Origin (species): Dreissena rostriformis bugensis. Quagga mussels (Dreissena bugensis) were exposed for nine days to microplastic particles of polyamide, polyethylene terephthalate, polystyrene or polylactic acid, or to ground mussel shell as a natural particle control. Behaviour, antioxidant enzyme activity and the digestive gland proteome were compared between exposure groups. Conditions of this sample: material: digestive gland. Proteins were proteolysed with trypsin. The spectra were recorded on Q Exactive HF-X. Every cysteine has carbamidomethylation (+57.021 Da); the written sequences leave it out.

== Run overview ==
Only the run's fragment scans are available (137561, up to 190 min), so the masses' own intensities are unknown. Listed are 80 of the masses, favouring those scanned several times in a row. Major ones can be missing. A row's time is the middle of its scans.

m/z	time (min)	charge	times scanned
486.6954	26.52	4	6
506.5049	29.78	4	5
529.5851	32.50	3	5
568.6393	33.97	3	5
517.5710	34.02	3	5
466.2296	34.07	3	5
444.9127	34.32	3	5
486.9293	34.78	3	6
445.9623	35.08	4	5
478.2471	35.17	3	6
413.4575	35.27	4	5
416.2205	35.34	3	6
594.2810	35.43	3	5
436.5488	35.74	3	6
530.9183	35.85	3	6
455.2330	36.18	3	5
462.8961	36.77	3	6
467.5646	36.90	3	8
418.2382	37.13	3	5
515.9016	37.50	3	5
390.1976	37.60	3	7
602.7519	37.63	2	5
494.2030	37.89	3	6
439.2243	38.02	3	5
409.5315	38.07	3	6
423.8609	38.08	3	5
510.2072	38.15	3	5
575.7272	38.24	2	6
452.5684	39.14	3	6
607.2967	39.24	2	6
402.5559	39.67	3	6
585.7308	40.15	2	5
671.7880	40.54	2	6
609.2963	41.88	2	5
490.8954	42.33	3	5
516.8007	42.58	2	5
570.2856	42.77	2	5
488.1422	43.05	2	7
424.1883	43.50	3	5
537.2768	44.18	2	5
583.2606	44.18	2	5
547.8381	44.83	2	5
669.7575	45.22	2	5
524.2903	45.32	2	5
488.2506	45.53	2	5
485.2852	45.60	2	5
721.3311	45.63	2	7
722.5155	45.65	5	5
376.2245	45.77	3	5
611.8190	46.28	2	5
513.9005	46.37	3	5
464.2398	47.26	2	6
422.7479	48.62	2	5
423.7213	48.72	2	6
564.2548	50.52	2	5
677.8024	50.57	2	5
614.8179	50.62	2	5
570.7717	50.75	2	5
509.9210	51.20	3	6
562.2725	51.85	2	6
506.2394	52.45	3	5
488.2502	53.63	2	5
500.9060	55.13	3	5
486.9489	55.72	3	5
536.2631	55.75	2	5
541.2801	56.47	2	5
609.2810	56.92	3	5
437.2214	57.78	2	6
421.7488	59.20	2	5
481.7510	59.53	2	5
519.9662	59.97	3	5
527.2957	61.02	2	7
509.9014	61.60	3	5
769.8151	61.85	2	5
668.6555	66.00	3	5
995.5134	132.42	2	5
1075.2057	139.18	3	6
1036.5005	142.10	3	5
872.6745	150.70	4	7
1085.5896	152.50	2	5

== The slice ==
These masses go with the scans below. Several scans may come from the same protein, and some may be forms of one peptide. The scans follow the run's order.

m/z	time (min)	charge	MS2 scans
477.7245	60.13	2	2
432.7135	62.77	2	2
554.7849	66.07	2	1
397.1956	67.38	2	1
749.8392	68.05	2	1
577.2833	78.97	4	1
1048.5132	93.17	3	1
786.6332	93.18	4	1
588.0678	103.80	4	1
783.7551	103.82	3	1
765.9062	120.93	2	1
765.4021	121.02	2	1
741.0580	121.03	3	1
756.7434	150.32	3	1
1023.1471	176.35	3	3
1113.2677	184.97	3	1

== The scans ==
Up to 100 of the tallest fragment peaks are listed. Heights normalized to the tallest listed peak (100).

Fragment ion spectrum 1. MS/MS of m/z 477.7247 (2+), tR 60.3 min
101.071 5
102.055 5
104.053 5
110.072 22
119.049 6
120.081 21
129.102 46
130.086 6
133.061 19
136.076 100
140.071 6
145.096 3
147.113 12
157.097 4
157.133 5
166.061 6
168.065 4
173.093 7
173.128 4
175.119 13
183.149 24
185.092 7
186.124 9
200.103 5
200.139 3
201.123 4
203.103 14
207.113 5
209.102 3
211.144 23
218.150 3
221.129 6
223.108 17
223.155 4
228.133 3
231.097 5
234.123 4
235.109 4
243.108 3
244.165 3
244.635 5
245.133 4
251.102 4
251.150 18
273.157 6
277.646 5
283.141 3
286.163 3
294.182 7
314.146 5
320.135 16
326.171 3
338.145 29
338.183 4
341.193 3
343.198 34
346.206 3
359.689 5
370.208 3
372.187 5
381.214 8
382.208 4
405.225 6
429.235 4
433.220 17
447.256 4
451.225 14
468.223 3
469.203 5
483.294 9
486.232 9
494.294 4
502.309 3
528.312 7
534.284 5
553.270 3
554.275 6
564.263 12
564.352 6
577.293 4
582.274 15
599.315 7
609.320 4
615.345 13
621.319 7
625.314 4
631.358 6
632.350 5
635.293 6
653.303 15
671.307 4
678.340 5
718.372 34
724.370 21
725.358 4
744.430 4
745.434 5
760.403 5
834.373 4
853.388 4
Possible peptides:
1. TEDDLSFK (0.90)
Labelled peaks: 102.055 immonium E, 120.081 immonium F, 129.102 y1-H2O, 130.086 y1-NH3, 147.113 y1, 203.103 a2, 231.097 b2, 294.182 y2, 381.214 y3, 469.203 p-NH3^2+, 494.294 y4, 609.320 y5, 853.388 y7
Likely co-fragmented peptide: TAAQNIIPSSTGAAK, 3+, precursor 477.26. Ions: 173.093 b2, 218.150 y2, 346.206 y4, 372.187 b4, 447.256 y5, 486.232 b5, 534.284 y6, 599.315 b6, 621.319 y7, 718.372 y8

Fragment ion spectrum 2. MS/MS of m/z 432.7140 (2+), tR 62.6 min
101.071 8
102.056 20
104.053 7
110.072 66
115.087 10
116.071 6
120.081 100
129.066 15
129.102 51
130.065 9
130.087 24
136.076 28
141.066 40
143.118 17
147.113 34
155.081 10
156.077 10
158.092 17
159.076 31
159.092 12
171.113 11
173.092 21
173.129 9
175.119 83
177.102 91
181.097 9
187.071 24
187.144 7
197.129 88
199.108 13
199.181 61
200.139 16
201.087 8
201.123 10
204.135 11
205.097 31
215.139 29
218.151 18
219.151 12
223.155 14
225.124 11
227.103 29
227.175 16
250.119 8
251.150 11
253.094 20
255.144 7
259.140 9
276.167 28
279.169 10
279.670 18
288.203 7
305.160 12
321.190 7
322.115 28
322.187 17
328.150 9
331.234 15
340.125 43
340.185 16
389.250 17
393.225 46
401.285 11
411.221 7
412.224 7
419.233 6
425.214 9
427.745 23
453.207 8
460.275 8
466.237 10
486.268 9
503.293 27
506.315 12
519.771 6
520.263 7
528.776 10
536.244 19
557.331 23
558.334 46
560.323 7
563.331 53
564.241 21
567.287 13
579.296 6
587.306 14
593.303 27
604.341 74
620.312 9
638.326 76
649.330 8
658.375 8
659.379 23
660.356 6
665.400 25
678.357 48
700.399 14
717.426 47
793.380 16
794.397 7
Possible peptides:
1. ADDGLAFR (0.99)
Labelled peaks: 120.081 immonium F, 158.092 y1-NH3, 159.076 a2, 175.119 y1, 187.071 b2, 305.160 y2-NH3, 322.187 y2, 393.225 y3, 563.331 y5, 678.357 y6, 793.380 y7
Likely co-fragmented peptide: GFTPELAK, 2+, precursor 431.74. Ions: 147.113 y1, 205.097 b2, 218.151 y2, 331.234 y3, 460.275 y4, 557.331 y5, 658.375 y6

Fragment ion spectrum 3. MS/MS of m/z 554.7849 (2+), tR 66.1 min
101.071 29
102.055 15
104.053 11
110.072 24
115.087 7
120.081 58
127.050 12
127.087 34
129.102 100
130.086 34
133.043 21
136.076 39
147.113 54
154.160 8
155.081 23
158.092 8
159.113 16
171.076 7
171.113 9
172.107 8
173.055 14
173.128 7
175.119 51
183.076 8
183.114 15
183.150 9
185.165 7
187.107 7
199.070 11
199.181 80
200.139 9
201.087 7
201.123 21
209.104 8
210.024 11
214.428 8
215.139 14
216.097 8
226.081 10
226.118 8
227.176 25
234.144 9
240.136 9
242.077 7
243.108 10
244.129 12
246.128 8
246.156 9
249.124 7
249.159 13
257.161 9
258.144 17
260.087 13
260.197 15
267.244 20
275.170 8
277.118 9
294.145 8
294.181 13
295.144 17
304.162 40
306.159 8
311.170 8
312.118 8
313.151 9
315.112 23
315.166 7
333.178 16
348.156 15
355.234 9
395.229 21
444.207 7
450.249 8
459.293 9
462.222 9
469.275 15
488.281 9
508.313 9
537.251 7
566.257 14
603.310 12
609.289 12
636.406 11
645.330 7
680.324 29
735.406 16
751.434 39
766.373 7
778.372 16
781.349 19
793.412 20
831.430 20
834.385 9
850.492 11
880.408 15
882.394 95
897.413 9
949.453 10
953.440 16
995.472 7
Possible peptides:
1. LITSQFDER (0.99)
Labelled peaks: 101.071 immonium Q, 102.055 immonium E, 120.081 immonium F, 158.092 y1-NH3, 175.119 y1, 199.181 a2, 227.176 b2, 304.162 y2, 566.257 y4, 781.349 y6, 882.394 y7, 995.472 y8

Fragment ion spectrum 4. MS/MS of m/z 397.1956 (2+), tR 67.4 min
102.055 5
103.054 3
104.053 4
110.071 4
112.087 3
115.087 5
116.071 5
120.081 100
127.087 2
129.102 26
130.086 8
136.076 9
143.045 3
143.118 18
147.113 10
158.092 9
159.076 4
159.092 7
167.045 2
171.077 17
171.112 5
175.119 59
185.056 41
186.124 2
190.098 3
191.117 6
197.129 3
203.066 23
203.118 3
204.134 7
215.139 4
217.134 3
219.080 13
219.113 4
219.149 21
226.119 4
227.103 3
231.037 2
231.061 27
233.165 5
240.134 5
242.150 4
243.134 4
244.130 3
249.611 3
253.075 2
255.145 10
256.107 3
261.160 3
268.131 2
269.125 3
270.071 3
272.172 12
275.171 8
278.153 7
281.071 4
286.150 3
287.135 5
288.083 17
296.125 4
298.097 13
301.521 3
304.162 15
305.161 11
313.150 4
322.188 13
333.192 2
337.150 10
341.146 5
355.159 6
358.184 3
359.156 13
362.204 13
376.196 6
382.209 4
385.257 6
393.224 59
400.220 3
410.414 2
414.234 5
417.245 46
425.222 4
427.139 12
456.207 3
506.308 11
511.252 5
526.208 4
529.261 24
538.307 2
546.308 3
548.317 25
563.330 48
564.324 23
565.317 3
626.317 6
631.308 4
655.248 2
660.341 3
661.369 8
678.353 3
Against scan 2, this peptide measures about 71.04 Da lighter. Recurring here: scan 2's y1, y2, y3, y5 and y6.
Possible peptides:
1. DDGLAFR (0.99)
Labelled peaks: 112.087 immonium R-NH3, 120.081 immonium F, 158.092 y1-NH3, 175.119 y1, 203.066 a2, 231.061 b2, 242.150 internal GLA, 270.071 b3-H2O, 288.083 b3, 305.161 y2-NH3, 322.188 y2, 376.196 y3-NH3, 393.224 y3, 506.308 y4, 546.308 y5-NH3, 563.330 y5, 660.341 y6-H2O, 678.353 y6

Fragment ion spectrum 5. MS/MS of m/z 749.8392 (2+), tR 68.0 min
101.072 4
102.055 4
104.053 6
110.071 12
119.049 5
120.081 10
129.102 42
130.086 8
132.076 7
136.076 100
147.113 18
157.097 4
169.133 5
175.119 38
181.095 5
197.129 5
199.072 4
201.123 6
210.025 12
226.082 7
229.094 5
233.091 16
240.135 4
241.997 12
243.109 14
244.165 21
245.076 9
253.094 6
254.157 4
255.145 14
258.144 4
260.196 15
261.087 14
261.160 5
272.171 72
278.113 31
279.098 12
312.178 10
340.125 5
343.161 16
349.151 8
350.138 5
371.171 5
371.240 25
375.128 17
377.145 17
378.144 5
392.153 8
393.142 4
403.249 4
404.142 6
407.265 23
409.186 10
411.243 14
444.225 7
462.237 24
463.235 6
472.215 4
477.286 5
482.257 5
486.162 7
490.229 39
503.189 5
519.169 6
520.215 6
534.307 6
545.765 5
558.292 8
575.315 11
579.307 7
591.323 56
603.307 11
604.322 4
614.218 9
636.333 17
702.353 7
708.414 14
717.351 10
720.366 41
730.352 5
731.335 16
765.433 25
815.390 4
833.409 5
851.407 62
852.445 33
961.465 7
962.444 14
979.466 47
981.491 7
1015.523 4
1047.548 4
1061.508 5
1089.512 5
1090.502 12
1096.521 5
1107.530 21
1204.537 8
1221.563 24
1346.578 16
Possible peptides:
1. YNNQQMEGYVPR (0.99)
Labelled peaks: 101.072 immonium Q, 102.055 immonium E, 104.053 immonium M, 136.076 immonium Y, 169.133 internal VP-CO, 175.119 y1, 197.129 internal VP, 229.094 internal NN, 243.109 internal NQ, 255.145 y2-NH3, 261.087 b2-NH3, 272.171 y2, 278.113 b2, 371.240 y3, 375.128 b3-NH3, 392.153 b3, 503.189 b4-NH3, 520.215 b4, 534.307 y4, 591.323 y5, 702.353 y6-H2O, 720.366 y6, 851.407 y7, 962.444 y8-NH3, 979.466 y8, 1089.512 y9-H2O, 1090.502 y9-NH3, 1107.530 y9, 1204.537 y10-NH3, 1221.563 y10

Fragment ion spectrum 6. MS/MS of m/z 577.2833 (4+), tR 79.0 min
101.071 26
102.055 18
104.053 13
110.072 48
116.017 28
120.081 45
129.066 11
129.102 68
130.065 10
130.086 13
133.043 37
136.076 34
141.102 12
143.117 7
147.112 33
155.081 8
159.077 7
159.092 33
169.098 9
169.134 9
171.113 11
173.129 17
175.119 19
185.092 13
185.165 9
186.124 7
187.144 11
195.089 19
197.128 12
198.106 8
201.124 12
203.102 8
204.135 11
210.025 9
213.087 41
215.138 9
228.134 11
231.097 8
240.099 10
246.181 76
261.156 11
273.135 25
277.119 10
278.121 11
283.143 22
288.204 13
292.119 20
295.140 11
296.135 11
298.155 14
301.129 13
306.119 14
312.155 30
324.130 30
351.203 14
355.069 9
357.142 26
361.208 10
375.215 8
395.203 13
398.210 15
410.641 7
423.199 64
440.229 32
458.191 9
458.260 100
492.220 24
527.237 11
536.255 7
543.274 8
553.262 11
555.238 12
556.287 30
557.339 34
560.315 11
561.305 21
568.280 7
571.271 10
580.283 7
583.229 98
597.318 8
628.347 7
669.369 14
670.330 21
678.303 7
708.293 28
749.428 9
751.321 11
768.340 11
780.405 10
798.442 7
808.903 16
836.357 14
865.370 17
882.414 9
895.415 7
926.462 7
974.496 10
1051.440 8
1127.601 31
Possible peptides:
1. HGEVCPANWKPGSDTIVPDVK (0.99)
Labelled peaks: 102.055 immonium E, 110.072 immonium H, 129.102 y1-H2O, 130.086 y1-NH3, 133.043 immonium C(cam), 147.112 y1, 159.092 immonium W, 195.089 b2, 246.181 y2, 292.119 b5^2+, 296.135 a3, 306.119 b3-H2O, 312.155 internal VPD, 324.130 b3, 357.142 internal PGSD, 361.208 y3, 395.203 a4, 423.199 b4, 458.191 internal PGSDT, 458.260 y4, 555.238 a5, 571.271 internal PGSDTI, 583.229 b5, 597.318 internal PANWK, 628.347 y12^2+, 751.321 b7, 768.340 b14^2+, 865.370 b8, 1051.440 b9, 1127.601 y11

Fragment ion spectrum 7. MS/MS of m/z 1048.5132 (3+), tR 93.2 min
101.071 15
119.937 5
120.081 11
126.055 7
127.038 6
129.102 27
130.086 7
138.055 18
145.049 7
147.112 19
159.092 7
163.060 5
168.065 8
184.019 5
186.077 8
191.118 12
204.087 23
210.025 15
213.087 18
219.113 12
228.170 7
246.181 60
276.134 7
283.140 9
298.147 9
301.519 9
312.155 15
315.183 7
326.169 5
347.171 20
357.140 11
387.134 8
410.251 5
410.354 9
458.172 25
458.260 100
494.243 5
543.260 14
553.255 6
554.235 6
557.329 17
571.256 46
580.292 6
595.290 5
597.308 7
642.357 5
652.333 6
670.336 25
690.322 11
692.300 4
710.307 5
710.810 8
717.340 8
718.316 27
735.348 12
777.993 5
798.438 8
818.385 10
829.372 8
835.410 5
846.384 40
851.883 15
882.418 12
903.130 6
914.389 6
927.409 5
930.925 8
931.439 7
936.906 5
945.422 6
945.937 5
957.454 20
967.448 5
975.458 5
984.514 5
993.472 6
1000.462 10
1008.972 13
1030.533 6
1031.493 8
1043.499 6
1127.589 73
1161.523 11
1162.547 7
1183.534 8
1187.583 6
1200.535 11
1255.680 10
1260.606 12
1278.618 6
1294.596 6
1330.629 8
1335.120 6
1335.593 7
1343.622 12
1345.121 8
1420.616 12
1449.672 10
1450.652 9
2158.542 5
Against scan 6, this peptide measures about 837.41 Da heavier. Recurring here: that scan's y1, y2, y4 and y11. Shifted by that mass, divided by the ion's charge: that scan's b3 to 1161.523 (b10 here), b4 to 1260.606 (b11 here), b5 to 1420.616 (b12 here), b5^2+ to 710.810 (b12^2+ here).
Possible peptides:
1. AFQFTDKHGEVCPANWKPGSDTIVPDVK (0.99)
Labelled peaks: 101.071 immonium Q, 120.081 immonium F, 129.102 y1-H2O, 130.086 y1-NH3, 147.112 y1, 159.092 immonium W, 191.118 a2, 213.087 internal PD, 219.113 b2, 228.170 y2-H2O, 246.181 y2, 276.134 internal FQ, 283.140 internal PAN, 312.155 internal VPD, 315.183 internal WK, 347.171 b3, 357.140 internal PGSD, 458.260 y4, 494.243 b4, 557.329 y5, 595.290 b5, 597.308 internal PANWK, 692.300 b6-H2O, 710.307 b6, 710.810 b12^2+, 851.883 b15^2+, 957.454 b8-H2O, 975.458 b8, 1000.462 b17-NH3^2+, 1008.972 b17^2+, 1030.533 y10, 1127.589 y11, 1161.523 b10, 1255.680 y12, 1260.606 b11, 1335.120 b24-NH3^2+, 1343.622 b24^2+, 1420.616 b12, 1449.672 b26^2+

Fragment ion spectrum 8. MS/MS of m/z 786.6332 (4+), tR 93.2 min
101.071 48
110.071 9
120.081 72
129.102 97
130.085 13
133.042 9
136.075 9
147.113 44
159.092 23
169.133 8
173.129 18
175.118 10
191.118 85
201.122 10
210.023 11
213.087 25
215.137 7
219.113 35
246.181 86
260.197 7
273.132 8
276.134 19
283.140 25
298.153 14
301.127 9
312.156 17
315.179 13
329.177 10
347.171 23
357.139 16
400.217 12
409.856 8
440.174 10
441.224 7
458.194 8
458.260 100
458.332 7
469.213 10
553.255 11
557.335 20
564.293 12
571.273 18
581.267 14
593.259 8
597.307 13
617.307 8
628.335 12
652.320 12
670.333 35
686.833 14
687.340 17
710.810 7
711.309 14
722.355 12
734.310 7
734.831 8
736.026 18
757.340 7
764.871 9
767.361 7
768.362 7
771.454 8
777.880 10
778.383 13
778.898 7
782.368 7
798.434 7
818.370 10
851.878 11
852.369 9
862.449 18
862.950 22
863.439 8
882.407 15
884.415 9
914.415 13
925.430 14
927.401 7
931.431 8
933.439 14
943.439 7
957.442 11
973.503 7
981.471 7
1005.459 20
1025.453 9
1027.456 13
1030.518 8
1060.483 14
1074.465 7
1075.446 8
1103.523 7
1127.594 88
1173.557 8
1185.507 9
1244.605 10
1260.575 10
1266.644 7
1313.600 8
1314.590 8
Same neutral mass as scan 7, at another charge and at about the same time. The peaks in common include that scan's b3, b12^2+, b15^2+, y1, y2, y4, y5 and y11.
Possible peptides:
1. AFQFTDKHGEVCPANWKPGSDTIVPDVK (0.90)
Labelled peaks: 101.071 immonium Q, 110.071 immonium H, 120.081 immonium F, 129.102 y1-H2O, 130.085 y1-NH3, 133.042 immonium C(cam), 147.113 y1, 159.092 immonium W, 191.118 a2, 213.087 internal PD, 215.137 internal TI, 219.113 b2, 246.181 y2, 273.132 internal NW-CO, 276.134 internal FQ, 283.140 internal PAN, 301.127 internal NW, 312.156 internal VPD, 315.179 internal WK, 347.171 b3, 357.139 internal PGSD, 458.260 y4, 557.335 y5, 564.293 y11^2+, 571.273 internal PGSDTI, 581.267 b10^2+, 710.810 b12^2+, 771.454 y7, 782.368 p-NH3^4+, 851.878 b15^2+, 862.449 y16^2+, 862.950 y16^2+ 13C, 957.442 b8-H2O, 973.503 y9, 1127.594 y11

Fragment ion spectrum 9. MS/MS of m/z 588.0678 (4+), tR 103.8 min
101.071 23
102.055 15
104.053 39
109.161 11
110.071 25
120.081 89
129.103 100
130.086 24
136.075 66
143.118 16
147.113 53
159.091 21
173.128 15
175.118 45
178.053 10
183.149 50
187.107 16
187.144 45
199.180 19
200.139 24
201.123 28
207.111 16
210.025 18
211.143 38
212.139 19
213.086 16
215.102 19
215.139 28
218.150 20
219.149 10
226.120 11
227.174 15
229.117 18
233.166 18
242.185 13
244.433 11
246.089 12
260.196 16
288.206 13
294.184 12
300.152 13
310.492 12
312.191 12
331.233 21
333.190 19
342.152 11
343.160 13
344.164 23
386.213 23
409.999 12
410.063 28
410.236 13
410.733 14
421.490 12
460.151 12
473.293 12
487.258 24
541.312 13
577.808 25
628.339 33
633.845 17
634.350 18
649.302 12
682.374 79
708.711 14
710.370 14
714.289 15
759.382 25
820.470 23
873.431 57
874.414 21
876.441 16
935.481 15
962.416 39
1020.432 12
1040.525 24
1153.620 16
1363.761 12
Possible peptides:
1. KQGGLGSMNIPILSDKTYDIAK (0.99)
Labelled peaks: 101.071 immonium Q, 104.053 immonium M, 120.081 b2-H2O^2+, 129.103 y1-H2O, 130.086 y1-NH3, 136.075 immonium Y, 147.113 y1, 200.139 y2-H2O, 201.123 y2-NH3, 218.150 y2, 331.233 y3, 410.733 y7-H2O^2+, 541.312 b6, 628.339 b7, 633.845 y11^2+, 634.350 y11^2+ 13C, 682.374 y12^2+, 710.370 y6, 759.382 b8, 820.470 y7-H2O, 873.431 b9, 935.481 y8-H2O, 1040.525 y9, 1153.620 y10, 1363.761 y12

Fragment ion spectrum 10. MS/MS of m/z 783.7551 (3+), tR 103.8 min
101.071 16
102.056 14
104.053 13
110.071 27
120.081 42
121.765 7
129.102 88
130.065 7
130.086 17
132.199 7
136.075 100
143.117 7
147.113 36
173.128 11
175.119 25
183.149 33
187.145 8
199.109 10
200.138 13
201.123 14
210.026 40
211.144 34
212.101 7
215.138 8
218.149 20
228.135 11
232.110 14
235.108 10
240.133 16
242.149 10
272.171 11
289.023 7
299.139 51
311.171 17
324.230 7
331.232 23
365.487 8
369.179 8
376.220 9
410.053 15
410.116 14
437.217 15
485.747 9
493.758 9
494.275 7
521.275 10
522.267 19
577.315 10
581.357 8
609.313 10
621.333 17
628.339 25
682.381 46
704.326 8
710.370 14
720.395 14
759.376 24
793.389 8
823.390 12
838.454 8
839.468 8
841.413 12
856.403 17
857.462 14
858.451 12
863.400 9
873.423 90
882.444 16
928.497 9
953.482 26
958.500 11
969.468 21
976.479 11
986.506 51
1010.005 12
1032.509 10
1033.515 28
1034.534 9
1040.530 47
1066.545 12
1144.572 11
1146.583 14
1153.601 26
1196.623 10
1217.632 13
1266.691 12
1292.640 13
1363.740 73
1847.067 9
The same neutral mass as scan 9, at another charge and at about the same time. The peaks in common include that scan's y1, y2, y3, y6, y9, y10, y12 and y12^2+.
Possible peptides:
1. KQGGLGSMNIPILSDKTYDIAK (0.99)
Labelled peaks: 101.071 immonium Q, 104.053 immonium M, 120.081 b2-H2O^2+, 129.102 y1-H2O, 130.086 y1-NH3, 136.075 immonium Y, 147.113 y1, 183.149 internal IP-CO, 200.138 y2-H2O, 201.123 y2-NH3, 211.144 internal IP, 218.149 y2, 228.135 internal NI, 240.133 b2-NH3, 331.232 y3, 437.217 b9^2+, 493.758 b10^2+, 577.315 y10^2+, 609.313 y5, 628.339 b7, 682.381 y12^2+, 710.370 y6, 759.376 b8, 838.454 y7, 856.403 b9-NH3, 873.423 b9, 953.482 y8, 969.468 b10-NH3, 986.506 b10, 1010.005 b19^2+, 1040.530 y9, 1066.545 b20^2+, 1153.601 y10, 1196.623 b12, 1266.691 y11, 1363.740 y12

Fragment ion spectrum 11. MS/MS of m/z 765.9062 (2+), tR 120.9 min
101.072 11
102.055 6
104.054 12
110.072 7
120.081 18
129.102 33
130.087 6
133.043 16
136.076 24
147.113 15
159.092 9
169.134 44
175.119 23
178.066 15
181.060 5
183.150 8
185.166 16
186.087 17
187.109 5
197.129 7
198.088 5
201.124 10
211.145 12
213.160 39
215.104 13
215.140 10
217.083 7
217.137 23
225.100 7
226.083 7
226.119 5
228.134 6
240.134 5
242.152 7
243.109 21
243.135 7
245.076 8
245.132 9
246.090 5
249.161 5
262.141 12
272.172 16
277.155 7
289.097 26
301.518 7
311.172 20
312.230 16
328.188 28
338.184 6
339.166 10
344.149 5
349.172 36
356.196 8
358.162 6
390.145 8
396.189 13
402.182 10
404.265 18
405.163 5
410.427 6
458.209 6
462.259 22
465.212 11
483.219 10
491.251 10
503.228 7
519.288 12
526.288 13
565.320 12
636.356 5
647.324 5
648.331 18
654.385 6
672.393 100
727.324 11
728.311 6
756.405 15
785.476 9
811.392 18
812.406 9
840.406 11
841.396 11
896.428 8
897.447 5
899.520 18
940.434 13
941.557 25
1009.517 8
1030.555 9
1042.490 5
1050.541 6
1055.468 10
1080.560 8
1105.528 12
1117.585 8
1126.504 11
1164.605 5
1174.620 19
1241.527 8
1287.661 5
Possible peptides:
1. QGGLGSMNIPILSDK with an M+1 precursor (0.99)
Labelled peaks: 101.072 a1, 104.054 immonium M, 129.102 y1-H2O, 130.087 y1-NH3, 147.113 y1, 186.087 b2, 225.100 b3-H2O, 226.083 b3-NH3, 228.134 internal GGL, 243.109 b3, 262.141 y2, 338.184 b4-H2O, 339.166 b4-NH3, 349.172 y3, 356.196 b4, 390.145 internal GSMN, 396.189 b5-NH3, 462.259 y4, 483.219 b6-NH3, 526.288 internal PILSD, 654.385 y6-H2O, 672.393 y6, 727.324 b8-H2O, 728.311 b8-NH3, 756.405 p-H2O^2+, 785.476 y7, 840.406 b9-H2O, 841.396 b9-NH3, 899.520 y8, 1030.555 y9, 1050.541 b11-H2O, 1117.585 y10, 1164.605 b12-NH3, 1174.620 y11

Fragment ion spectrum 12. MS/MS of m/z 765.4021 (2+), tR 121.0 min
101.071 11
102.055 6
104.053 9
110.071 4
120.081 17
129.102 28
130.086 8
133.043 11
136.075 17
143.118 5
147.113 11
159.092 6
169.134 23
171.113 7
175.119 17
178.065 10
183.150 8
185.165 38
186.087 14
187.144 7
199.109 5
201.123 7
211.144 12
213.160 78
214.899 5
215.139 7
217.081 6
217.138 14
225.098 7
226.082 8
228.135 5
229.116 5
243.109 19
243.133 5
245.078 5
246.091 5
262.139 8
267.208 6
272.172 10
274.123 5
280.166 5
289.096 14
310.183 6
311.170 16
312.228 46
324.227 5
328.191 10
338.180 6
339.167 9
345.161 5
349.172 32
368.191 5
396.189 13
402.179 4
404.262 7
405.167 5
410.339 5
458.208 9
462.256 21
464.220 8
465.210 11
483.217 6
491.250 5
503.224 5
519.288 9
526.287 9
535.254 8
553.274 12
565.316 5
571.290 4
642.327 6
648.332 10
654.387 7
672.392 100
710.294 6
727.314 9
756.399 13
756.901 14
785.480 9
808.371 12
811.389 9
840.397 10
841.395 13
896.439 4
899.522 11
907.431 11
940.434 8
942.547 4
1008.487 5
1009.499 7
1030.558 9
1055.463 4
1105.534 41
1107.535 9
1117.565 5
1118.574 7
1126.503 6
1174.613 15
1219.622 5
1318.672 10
Possible peptides:
1. QGGLGSMNIPILSDK (0.99)
Labelled peaks: 101.071 a1, 104.053 immonium M, 129.102 y1-H2O, 130.086 y1-NH3, 147.113 y1, 186.087 b2, 225.098 b3-H2O, 226.082 b3-NH3, 228.135 internal GGL, 243.109 b3, 262.139 y2, 324.227 internal IPI, 338.180 b4-H2O, 339.167 b4-NH3, 349.172 y3, 396.189 b5-NH3, 462.256 y4, 483.217 b6-NH3, 526.287 internal PILSD, 654.387 y6-H2O, 672.392 y6, 727.314 b8-H2O, 756.399 p-H2O^2+, 756.901 p-H2O^2+ 13C, 785.480 y7, 840.397 b9-H2O, 899.522 y8, 1030.558 y9, 1174.613 y11

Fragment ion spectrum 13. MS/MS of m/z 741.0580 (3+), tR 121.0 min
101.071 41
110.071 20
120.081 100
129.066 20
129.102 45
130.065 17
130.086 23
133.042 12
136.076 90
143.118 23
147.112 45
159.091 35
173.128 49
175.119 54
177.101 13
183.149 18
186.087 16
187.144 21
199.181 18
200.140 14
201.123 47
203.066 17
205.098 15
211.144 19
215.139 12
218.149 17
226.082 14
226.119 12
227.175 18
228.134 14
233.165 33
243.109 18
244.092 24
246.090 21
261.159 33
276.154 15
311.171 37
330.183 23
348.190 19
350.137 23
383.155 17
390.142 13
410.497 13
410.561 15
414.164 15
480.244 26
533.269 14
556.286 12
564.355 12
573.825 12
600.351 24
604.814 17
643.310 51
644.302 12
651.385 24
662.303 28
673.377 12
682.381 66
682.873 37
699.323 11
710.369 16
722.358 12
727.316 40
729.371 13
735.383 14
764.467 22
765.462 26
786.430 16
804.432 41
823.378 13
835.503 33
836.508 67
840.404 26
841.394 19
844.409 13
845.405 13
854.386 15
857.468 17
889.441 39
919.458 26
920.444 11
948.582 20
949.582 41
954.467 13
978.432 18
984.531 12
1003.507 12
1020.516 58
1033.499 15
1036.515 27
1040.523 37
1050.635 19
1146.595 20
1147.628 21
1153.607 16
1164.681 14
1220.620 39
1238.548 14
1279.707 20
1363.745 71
Against scan 9, this peptide measures about 128.09 Da lighter. The peaks in common include scan 9's y1, y2, y6, y9, y10, y12 and y12^2+.
Possible peptides:
1. QGGLGSMNIPILSDKTYDIAK (0.90)
Labelled peaks: 101.071 a1, 129.102 y1-H2O, 130.086 y1-NH3, 136.076 immonium Y, 147.112 y1, 186.087 b2, 200.140 y2-H2O, 201.123 y2-NH3, 218.149 y2, 226.082 b3-NH3, 228.134 internal GGL, 243.109 b3, 390.142 internal GSMN, 673.377 y12-H2O^2+, 682.381 y12^2+, 710.369 y6, 727.316 b8-H2O, 735.383 p-NH3^3+, 840.404 b9-H2O, 1040.523 y9, 1153.607 y10, 1363.745 y12
Likely co-fragmented peptide: LFSITDGFGPTVAR, 2+, precursor 740.89. Ions: 175.119 y1, 261.159 b2, 348.190 b3, 804.432 y8, 919.458 y9, 1220.620 y12

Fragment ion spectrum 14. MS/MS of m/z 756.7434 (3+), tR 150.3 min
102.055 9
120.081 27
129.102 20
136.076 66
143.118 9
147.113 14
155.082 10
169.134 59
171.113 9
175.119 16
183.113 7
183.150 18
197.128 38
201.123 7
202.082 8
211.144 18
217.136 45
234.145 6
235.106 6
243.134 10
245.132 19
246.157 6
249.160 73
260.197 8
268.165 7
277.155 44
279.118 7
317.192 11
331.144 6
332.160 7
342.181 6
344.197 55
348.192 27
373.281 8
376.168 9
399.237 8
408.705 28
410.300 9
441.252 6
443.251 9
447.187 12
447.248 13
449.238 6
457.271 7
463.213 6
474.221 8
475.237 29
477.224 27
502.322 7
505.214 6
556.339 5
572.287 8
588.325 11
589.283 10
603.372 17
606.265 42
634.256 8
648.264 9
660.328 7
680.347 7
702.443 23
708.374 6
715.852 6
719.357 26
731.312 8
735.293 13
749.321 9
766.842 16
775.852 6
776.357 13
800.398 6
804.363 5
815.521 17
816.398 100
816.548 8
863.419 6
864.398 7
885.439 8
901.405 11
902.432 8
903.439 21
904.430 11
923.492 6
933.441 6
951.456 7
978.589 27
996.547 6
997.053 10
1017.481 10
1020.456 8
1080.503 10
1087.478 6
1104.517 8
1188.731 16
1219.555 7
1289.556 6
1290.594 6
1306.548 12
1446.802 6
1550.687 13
Possible peptides:
1. LYAVCSKEEPIYIVTELLK (0.99)
Labelled peaks: 102.055 immonium E, 129.102 y1-H2O, 136.076 immonium Y, 147.113 y1, 249.160 a2, 260.197 y2, 277.155 b2, 331.144 internal AVC, 348.192 b3, 373.281 y3, 376.168 internal CSK, 443.251 internal IVTE, 474.221 internal SKEE, 475.237 internal VCSK, 502.322 y4, 589.283 b10^2+, 603.372 y5, 702.443 y6, 815.521 y7, 933.441 b8-H2O, 951.456 b8, 978.589 y8, 996.547 y17^2+, 997.053 y17^2+ 13C, 1080.503 b9, 1188.731 y10, 1446.802 y12

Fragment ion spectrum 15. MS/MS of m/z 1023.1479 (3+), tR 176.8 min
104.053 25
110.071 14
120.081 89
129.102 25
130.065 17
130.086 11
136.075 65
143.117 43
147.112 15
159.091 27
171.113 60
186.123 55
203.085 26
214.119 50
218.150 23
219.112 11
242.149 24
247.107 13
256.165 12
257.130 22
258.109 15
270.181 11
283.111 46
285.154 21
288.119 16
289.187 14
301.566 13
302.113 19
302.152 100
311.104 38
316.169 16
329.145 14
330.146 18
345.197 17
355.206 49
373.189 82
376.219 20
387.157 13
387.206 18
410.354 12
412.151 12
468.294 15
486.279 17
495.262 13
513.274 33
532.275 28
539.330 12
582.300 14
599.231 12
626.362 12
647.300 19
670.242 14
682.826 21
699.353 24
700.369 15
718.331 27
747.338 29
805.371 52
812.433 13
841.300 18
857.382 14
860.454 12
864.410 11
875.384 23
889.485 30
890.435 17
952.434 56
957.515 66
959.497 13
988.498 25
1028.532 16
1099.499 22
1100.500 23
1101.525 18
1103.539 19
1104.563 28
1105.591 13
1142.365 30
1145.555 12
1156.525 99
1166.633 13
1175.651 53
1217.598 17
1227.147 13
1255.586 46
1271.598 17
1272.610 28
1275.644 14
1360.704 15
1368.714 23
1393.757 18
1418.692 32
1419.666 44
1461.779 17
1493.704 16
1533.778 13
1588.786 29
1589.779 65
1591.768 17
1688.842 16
Possible peptides: not identified
Several fragments fit a peptide of similar m/z: M(ox)YTEEGNWDIVGNNTPIFFIRDPFLFPSFIHTQK, 4+, precursor 1023.25. Ions: 147.112 y1, 311.104 b2, 376.219 y3, 412.151 b3, 513.274 y4, 626.362 y5, 670.242 b5, 841.300 b7, 957.515 y8

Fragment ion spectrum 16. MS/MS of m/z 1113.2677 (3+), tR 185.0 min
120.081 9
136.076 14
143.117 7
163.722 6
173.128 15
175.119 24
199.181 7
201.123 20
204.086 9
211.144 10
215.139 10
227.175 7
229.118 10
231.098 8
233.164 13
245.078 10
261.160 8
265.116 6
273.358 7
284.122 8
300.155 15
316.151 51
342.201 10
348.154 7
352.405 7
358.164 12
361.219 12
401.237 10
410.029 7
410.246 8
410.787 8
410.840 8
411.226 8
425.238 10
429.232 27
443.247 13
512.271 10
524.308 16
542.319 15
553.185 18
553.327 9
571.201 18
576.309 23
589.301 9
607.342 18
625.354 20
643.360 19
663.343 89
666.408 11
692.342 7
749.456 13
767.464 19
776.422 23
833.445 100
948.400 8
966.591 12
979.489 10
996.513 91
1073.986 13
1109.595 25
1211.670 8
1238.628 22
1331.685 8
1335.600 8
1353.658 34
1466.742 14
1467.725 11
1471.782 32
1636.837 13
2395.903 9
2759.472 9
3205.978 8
Possible peptides:
1. TVDLLTPLLTQLTYEGLIDEIYGISNTSVR (0.99)
Labelled peaks: 136.076 immonium Y, 173.128 a2, 175.119 y1, 199.181 internal LL-CO, 201.123 b2, 211.144 internal PL, 215.139 internal LT, 227.175 internal LL, 229.118 internal DL, 245.078 internal DE, 265.116 internal TY, 300.155 internal EGL, 316.151 b3, 342.201 internal DLL, 361.219 y3, 401.237 a4, 411.226 b4-H2O, 429.232 b4, 443.247 internal DLLT, 524.308 b5-H2O, 542.319 b5, 576.309 y5, 625.354 b6-H2O, 643.360 b6, 663.343 y6, 776.422 y7, 833.445 y8, 966.591 b9, 979.489 y9-NH3, 996.513 y9, 1109.595 y10, 1238.628 y11, 1353.658 y12, 1466.742 y13, 1636.837 y15

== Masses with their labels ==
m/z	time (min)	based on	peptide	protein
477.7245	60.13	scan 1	TEDDLSFK	Tyrosine-protein kinase (A0A9D3Y9P6)
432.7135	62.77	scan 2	ADDGLAFR	Thioredoxin peroxidase (A0A9D4BHY5)
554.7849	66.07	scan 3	LITSQFDER	Vacuolar protein sorting-associated protein 33A (A0A9D4MY64)
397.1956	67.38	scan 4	DDGLAFR	Thioredoxin peroxidase (A0A9D4BHY5)
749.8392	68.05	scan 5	YNNQQMEGYVPR	Tyrosine-protein kinase (A0A9D3Y9P6)
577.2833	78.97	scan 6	HGEVCPANWKPGSDTIVPDVK	Thioredoxin peroxidase (A0A9D4BHY5)
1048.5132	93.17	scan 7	AFQFTDKHGEVCPANWKPGSDTIVPDVK	Thioredoxin peroxidase (A0A9D4BHY5)
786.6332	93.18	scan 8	AFQFTDKHGEVCPANWKPGSDTIVPDVK	Thioredoxin peroxidase (A0A9D4BHY5)
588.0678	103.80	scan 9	KQGGLGSMNIPILSDKTYDIAK	Thioredoxin peroxidase (A0A9D4BHY5)
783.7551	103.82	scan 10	KQGGLGSMNIPILSDKTYDIAK	Thioredoxin peroxidase (A0A9D4BHY5)
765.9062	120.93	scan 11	QGGLGSMNIPILSDK with an M+1 precursor	Thioredoxin peroxidase (A0A9D4BHY5)
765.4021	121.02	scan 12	QGGLGSMNIPILSDK	Thioredoxin peroxidase (A0A9D4BHY5)
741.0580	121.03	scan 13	QGGLGSMNIPILSDKTYDIAK	Thioredoxin peroxidase (A0A9D4BHY5)
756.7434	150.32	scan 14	LYAVCSKEEPIYIVTELLK	Tyrosine-protein kinase (A0A9D3Y9P6)
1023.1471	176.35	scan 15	unassigned	-
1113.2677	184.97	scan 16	TVDLLTPLLTQLTYEGLIDEIYGISNTSVR	Vacuolar protein sorting-associated protein 33A (A0A9D4MY64)

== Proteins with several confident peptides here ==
- Scans 1, 5 and 14: 3 peptides of Tyrosine-protein kinase (DPMN_083913, A0A9D3Y9P6, Dreissena polymorpha). These scans cover residues 67-74, 101-112 and 314-332 of its 486 residues.
- Scans 2, 4, 6, 7, 8, 9, 10, 11, 12 and 13: 7 peptides of Thioredoxin peroxidase (DPMN_083120, A0A9D4BHY5, Dreissena polymorpha). These scans cover residues 92-113, 120-127 and 161-188 of its 198 residues.
- Scans 3 and 16: 2 peptides of Vacuolar protein sorting-associated protein 33A (DPMN_009494, A0A9D4MY64, Dreissena polymorpha). These scans cover residues 240-269 and 321-329 of its 457 residues.